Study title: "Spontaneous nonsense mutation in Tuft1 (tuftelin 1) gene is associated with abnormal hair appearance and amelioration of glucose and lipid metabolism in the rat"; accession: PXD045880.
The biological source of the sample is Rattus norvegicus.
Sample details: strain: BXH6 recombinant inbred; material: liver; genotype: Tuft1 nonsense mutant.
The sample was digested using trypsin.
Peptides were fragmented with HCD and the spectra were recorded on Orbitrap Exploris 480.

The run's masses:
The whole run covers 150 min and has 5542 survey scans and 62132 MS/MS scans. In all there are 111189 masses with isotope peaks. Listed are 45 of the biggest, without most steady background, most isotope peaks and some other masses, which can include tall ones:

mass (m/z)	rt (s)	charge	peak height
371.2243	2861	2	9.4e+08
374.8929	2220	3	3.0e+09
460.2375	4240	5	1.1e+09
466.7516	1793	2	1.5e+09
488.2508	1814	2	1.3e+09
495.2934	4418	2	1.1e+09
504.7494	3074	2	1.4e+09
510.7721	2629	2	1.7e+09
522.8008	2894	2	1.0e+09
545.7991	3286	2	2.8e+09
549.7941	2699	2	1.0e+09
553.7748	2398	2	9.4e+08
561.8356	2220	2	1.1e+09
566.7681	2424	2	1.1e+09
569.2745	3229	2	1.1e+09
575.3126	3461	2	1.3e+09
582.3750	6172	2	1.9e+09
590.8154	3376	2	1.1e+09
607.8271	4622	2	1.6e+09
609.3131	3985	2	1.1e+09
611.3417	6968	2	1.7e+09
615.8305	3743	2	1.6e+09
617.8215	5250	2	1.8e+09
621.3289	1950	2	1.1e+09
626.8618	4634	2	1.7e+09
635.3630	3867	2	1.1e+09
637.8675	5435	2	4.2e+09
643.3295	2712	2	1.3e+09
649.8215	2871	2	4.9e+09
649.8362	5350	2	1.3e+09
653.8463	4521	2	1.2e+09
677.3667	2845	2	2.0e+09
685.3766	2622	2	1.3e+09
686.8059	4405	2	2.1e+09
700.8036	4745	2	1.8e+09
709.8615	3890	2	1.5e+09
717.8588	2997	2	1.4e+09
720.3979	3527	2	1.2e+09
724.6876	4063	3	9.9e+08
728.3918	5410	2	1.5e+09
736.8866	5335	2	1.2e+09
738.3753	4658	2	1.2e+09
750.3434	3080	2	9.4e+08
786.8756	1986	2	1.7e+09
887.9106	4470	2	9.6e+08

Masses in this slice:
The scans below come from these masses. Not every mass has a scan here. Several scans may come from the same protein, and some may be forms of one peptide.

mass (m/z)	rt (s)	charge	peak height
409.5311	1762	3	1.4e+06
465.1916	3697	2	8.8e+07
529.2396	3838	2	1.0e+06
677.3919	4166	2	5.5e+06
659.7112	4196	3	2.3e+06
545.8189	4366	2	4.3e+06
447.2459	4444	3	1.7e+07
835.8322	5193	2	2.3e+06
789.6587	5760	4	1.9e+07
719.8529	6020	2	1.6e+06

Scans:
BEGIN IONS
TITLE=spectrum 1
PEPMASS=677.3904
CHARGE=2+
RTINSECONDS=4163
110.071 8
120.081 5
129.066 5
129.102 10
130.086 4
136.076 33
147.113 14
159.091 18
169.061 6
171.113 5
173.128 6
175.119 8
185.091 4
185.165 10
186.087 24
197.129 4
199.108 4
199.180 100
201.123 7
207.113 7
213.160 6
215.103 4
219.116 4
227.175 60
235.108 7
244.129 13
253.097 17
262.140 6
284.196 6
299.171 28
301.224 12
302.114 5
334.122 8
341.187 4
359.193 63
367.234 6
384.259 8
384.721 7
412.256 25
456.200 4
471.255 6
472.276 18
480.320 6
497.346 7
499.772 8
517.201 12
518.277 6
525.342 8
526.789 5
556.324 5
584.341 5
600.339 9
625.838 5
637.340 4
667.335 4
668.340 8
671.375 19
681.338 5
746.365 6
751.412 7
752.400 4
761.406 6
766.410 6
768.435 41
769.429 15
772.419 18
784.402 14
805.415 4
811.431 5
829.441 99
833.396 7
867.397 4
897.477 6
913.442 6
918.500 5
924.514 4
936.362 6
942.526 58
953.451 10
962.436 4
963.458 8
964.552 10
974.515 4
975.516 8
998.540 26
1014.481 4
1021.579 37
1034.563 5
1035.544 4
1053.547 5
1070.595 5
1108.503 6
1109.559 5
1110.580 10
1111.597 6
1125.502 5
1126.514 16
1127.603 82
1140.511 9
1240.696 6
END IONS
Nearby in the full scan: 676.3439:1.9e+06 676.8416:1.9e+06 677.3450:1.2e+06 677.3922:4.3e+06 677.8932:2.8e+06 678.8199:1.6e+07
What it could be: {"LLGQLGTAQLPDK": "99%"}
Ions assigned:
129.102: y1-H2O
130.086: y1-NH3
147.113: y1
171.113: int. LG
186.087: int. GQ
199.180: a2
227.175: b2
244.129: y2-H2O
262.140: y2
284.196: b3
299.171: int. LGQ
341.187: y3-H2O
359.193: y3
384.259: a4
412.256: b4
472.276: y4
497.346: a5
525.342: b5
526.789: y10-H2O++
600.339: y5
671.375: y6
772.419: y7
811.431: y8-H2O
829.441: y8
924.514: y9-H2O
942.526: y9
1053.547: y10-NH3
1070.595: y10
1110.580: y11-NH3
1127.603: y11
1240.696: y12

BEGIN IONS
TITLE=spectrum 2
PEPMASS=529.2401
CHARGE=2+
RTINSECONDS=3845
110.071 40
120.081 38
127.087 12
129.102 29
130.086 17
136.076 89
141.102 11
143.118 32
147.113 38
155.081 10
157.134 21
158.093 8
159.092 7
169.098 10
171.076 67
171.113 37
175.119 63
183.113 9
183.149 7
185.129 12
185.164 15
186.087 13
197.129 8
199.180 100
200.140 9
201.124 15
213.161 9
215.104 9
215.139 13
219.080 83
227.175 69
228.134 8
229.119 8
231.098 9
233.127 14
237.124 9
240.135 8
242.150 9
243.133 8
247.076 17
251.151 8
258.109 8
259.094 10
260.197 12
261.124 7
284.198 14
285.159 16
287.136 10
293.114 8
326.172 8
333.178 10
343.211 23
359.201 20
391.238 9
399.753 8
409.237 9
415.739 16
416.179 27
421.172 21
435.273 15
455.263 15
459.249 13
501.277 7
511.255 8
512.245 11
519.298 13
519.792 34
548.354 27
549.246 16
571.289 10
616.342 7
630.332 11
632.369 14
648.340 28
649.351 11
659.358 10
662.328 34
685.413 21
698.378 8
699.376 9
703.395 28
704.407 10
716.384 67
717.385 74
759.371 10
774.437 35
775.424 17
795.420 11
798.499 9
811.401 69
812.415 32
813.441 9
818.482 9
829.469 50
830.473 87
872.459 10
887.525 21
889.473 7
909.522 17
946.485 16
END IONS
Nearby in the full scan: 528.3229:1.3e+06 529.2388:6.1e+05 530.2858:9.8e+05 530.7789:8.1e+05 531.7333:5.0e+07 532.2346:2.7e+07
What it could be: {"DMYEQMLK": "99%"}
Ions assigned:
129.102: y1-H2O
130.086: y1-NH3
136.076: Imm-Y
147.113: y1
219.080: a2
247.076: b2
260.197: y2
391.238: y3
519.298: y4
630.332: y5-H2O
648.340: y5
811.401: y6

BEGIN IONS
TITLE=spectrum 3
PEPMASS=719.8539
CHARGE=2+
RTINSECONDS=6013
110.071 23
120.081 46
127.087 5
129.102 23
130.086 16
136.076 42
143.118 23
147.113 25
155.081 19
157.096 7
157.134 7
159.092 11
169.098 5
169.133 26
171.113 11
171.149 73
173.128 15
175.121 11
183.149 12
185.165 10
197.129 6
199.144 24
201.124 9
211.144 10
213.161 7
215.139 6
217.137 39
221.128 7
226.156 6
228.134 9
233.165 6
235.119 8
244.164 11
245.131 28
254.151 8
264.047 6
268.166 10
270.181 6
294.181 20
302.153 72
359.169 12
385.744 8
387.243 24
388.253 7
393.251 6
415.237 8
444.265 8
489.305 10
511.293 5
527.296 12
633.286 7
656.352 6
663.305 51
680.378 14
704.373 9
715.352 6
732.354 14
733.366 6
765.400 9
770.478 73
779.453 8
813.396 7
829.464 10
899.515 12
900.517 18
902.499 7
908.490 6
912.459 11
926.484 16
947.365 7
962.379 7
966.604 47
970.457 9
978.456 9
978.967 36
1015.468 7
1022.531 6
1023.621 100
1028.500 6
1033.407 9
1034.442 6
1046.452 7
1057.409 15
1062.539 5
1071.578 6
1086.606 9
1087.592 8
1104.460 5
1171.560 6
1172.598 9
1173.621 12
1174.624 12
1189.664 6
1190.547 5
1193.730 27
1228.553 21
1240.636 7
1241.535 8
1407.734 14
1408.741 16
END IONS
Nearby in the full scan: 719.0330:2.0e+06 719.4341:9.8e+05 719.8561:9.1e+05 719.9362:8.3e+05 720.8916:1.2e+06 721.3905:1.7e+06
What it could be: {"LPGC[+45.9877]NEVGMVVFK": "99%"}
Ions assigned:
120.081: Imm-F
129.102: y1-H2O
130.086: y1-NH3
147.113: y1
183.149: a2
211.144: b2
268.166: b3
294.181: y2
393.251: y3
663.305: y12++
680.378: y6
779.453: y7
908.490: y8
947.365: b9
1022.531: y9
1046.452: b10
1228.553: y11

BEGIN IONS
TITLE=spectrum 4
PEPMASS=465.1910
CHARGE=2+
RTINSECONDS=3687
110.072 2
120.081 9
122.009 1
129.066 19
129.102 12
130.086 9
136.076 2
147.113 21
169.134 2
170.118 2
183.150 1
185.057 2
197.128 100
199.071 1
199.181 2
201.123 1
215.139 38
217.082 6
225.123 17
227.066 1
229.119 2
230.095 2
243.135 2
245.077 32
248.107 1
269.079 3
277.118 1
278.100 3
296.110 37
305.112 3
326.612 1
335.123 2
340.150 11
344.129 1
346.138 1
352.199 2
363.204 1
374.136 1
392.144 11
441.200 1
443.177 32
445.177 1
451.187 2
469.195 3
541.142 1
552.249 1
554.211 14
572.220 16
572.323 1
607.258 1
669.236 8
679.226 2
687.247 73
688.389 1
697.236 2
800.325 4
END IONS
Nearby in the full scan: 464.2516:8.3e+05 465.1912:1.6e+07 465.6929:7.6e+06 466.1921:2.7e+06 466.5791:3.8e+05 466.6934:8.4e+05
What it could be: {"EIDEFC[+45.9877]K": "99%"}
Ions assigned:
120.081: Imm-F
129.102: y1-H2O
130.086: y1-NH3
147.113: y1
201.123: int. ID-CO
215.139: a2
217.082: int. DE-CO
225.123: b2-H2O
227.066: int. DE-H2O
229.119: int. ID
243.135: b2
245.077: int. DE
277.118: int. EF
278.100: y4-NH3++
296.110: y2
335.123: y5-H2O++
340.150: b3-H2O
344.129: y5++
374.136: int. DEF-H2O
392.144: int. DEF
443.177: y3
469.195: b4-H2O
541.142: int. DEFC[+45.9877]
554.211: y4-H2O
572.220: y4
669.236: y5-H2O
687.247: y5
800.325: y6

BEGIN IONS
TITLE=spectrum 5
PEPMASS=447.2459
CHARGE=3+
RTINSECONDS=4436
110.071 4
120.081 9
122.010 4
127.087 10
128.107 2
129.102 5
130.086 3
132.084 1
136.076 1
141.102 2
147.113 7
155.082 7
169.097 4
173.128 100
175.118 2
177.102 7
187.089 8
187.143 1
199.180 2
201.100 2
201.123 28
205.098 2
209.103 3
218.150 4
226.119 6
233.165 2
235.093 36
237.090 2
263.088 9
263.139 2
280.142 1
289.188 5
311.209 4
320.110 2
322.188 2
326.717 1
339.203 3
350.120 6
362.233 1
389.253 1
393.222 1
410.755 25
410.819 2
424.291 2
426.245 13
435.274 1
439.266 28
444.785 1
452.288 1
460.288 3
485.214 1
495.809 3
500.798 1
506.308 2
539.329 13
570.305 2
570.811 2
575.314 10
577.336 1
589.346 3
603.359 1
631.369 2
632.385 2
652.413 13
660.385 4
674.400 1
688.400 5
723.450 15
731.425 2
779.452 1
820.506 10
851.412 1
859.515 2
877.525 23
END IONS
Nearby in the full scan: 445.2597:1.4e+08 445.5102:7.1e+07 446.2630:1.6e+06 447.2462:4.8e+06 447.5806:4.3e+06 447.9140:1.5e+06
What it could be: {"SLC[+45.9877]LGPALIHAAK": "99%"}
Ions assigned:
110.071: Imm-H
127.087: int. GP-CO
129.102: y1-H2O
130.086: y1-NH3
141.102: int. PA-CO
147.113: y1
155.082: int. GP
169.097: int. PA
173.128: a2
201.123: b2
209.103: int. HA
218.150: y2
226.119: int. GPA
235.093: int. LC[+45.9877]-CO
263.088: int. LC[+45.9877]
280.142: int. HAA
289.188: y3
320.110: int. C[+45.9877]LG
322.188: int. IHA
339.203: int. LGPA
350.120: b3
362.233: y7++
393.222: int. IHAA
410.755: y8++
426.245: y4
435.274: int. ALIH
439.266: y9++
495.809: y10++
539.329: y5
570.305: y11++
570.811: y11++ M+1
603.359: int. PALIHA
652.413: y6
723.450: y7
820.506: y8
877.525: y9

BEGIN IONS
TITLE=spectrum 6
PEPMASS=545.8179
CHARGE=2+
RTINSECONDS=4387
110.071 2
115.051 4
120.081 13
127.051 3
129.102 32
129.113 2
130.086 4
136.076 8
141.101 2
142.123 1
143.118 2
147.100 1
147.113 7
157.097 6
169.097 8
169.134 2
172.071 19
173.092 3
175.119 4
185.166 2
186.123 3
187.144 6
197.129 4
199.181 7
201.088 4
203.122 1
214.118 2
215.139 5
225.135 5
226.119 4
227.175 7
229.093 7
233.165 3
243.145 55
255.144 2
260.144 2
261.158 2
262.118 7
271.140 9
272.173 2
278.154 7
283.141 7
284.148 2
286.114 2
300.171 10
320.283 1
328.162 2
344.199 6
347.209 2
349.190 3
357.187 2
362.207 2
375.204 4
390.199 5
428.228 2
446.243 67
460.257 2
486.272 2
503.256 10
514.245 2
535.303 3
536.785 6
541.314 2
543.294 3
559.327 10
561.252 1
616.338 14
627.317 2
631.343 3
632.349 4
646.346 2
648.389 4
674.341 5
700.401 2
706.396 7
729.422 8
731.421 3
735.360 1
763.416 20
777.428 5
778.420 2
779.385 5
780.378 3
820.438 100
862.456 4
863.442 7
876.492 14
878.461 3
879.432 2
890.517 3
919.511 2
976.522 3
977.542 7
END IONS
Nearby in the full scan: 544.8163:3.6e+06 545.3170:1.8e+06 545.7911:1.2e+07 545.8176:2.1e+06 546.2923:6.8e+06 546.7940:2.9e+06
What it could be: {"ITFLIAQER": "90%"}
Ions assigned:
120.081: Imm-F
129.113: Imm-R
175.119: y1
187.144: a2
197.129: b2-H2O
215.139: b2
344.199: b3-H2O
362.207: b3
503.256: y4
616.338: y5
729.422: y6
876.492: y7
977.542: y8

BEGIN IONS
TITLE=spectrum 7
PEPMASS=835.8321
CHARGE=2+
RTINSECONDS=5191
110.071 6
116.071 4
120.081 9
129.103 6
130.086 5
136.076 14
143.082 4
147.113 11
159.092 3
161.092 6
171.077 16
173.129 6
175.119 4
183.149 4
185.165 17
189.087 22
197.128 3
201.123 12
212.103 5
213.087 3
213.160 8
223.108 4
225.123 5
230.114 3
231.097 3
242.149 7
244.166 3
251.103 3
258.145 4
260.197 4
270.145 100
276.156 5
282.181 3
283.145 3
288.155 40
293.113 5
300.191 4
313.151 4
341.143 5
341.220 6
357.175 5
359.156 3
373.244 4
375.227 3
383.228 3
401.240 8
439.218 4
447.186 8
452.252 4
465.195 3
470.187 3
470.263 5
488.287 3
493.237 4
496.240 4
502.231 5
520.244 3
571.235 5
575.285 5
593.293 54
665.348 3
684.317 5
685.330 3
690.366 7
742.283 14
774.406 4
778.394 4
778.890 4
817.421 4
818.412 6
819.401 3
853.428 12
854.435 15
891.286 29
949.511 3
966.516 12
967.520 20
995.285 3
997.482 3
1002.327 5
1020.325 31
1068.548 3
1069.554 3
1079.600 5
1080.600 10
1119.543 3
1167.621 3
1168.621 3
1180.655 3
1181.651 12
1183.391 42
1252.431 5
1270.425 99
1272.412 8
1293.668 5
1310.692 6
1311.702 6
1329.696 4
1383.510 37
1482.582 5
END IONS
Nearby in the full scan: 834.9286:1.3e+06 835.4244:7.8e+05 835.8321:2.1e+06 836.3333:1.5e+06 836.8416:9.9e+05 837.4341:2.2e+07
What it could be: {"STVISYEC[+45.9877]C[+45.9877]PGYEK": "99%"}
Ions assigned:
129.103: y1-H2O
130.086: y1-NH3
136.076: Imm-Y
147.113: y1
161.092: a2
171.077: b2-H2O
173.129: int. TV-CO
185.165: int. VI-CO
189.087: b2
201.123: int. TV
213.160: int. VI
223.108: int. SY-CO
251.103: int. SY
258.145: y2-H2O
270.145: b3-H2O
276.156: y2
282.181: int. VIS-H2O
288.155: b3
293.113: int. YE
300.191: int. VIS
373.244: a4
383.228: b4-H2O
401.240: b4
439.218: y3
447.186: int. PGYE
470.263: b5-H2O
496.240: y4
575.285: y5-H2O
593.293: y5
742.283: y6
891.286: y7
1002.327: y8-H2O
1020.325: y8
1183.391: y9
1270.425: y10
1383.510: y11
1482.582: y12

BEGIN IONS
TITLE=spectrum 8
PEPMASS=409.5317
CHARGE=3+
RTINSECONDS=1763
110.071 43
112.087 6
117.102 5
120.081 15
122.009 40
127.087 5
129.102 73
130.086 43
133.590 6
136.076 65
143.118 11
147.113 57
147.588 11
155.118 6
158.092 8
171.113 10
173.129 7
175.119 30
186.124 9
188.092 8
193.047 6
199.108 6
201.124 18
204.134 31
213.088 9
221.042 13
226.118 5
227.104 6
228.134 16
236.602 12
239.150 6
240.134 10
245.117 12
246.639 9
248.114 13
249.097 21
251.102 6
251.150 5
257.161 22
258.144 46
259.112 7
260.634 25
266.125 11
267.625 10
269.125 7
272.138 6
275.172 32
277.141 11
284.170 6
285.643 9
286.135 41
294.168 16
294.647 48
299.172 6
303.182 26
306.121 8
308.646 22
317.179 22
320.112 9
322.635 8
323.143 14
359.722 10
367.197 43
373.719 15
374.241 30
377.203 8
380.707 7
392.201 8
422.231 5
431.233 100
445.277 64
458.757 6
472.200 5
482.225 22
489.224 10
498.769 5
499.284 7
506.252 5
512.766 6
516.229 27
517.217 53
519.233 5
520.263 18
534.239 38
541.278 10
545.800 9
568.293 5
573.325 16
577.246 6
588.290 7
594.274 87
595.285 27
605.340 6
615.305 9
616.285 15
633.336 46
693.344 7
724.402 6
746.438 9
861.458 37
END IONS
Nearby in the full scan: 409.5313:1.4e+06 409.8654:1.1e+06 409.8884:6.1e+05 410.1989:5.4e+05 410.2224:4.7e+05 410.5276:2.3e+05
What it could be: {"QHGPNVC[+45.9877]AVQK": "99%"}
Ions assigned:
110.071: Imm-H
129.102: y1-H2O
130.086: y1-NH3
147.113: y1
248.114: b2-H2O
249.097: b2-NH3
257.161: y2-H2O
258.144: y2-NH3
259.112: b5-NH3++
266.125: b2
267.625: b5++
269.125: int. GPN
275.172: y2
299.172: int. AVQ
306.121: b3-NH3
308.646: b6-NH3++
320.112: int. VC[+45.9877]A
323.143: b3
374.241: y3
445.277: y4
516.229: b5-H2O
517.217: b5-NH3
534.239: b5
577.246: y5-NH3
594.274: y5
615.305: b6-H2O
616.285: b6-NH3
693.344: y6
Likely co-fragmented peptide: HRPELIDYGK [z=3] - y2 204.134, b2 294.168, y3 367.197, y4 482.225, b4 520.263, b7 861.458

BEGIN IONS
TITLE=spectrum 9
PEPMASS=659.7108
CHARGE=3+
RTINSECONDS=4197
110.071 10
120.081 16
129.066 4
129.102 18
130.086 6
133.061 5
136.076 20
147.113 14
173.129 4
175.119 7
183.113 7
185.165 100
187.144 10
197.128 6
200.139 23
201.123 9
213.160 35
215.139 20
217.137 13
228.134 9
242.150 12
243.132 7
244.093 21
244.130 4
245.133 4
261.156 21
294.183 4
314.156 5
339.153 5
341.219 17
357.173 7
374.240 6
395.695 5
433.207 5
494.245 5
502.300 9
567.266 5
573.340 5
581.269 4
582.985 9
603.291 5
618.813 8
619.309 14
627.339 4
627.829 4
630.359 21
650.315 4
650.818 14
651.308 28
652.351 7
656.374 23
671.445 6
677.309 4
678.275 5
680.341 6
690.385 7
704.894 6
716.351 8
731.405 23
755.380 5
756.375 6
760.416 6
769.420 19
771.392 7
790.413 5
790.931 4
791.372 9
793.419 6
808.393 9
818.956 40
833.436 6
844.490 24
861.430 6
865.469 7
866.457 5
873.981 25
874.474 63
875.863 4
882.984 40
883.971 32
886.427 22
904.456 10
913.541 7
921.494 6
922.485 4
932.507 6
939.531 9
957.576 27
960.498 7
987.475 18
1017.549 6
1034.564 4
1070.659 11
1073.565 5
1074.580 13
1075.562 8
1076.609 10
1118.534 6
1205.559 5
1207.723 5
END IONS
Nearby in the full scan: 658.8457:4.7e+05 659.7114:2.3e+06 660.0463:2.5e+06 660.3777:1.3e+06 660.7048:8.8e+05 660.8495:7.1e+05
What it could be: {"VIQVENSHIILTGAGALNK": "99%"}
Ions assigned:
110.071: Imm-H
129.066: int. GA
129.102: y1-H2O
130.086: y1-NH3
147.113: y1
185.165: a2
187.144: int. LT-CO
197.128: int. LT-H2O
200.139: int. QV-CO
213.160: b2
215.139: int. LT
228.134: int. QV
242.150: int. IQ
244.093: int. EN
244.130: y2-NH3
261.156: y2
341.219: b3
374.240: y3
502.300: y5
573.340: y6
630.359: y7
704.894: y14++
731.405: y8
760.416: y15-H2O++
769.420: y15++
818.956: y16++
844.490: y9
873.981: y17-H2O++
874.474: y17-NH3++
882.984: y17++
939.531: y18++
957.576: y10
1070.659: y11
1207.723: y12

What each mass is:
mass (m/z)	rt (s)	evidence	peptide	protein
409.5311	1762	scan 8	QHGPNVC[+45.9877]AVQK	Tgfbi
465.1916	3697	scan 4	EIDEFC[+45.9877]K	Sord
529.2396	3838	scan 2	DMYEQMLK	Acacb
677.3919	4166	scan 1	LLGQLGTAQLPDK	Acacb
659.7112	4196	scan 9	VIQVENSHIILTGAGALNK	Acacb
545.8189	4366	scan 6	ITFLIAQER	Acacb
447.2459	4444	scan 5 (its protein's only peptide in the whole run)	SLC[+45.9877]LGPALIHAAK	Sdhc (rests on one peptide)
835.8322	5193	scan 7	STVISYEC[+45.9877]C[+45.9877]PGYEK	Tgfbi
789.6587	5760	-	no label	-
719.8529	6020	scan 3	LPGC[+45.9877]NEVGMVVFK	Acacb

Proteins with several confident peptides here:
- Scans 1, 2, 3, 6 and 9: 5 peptides of acetyl-CoA carboxylase (Acacb, A0A0G2K1F2). These scans cover residues 1486-1494, 1787-1799, 1974-1992, 2191-2198 and 2283-2295 of its 2483 residues.
- Scans 7 and 8: 2 peptides of Transforming growth factor-beta-induced protein ig-h3 (Tgfbi, D4A8G5). These scans cover residues 43-53 and 77-90 of its 685 residues.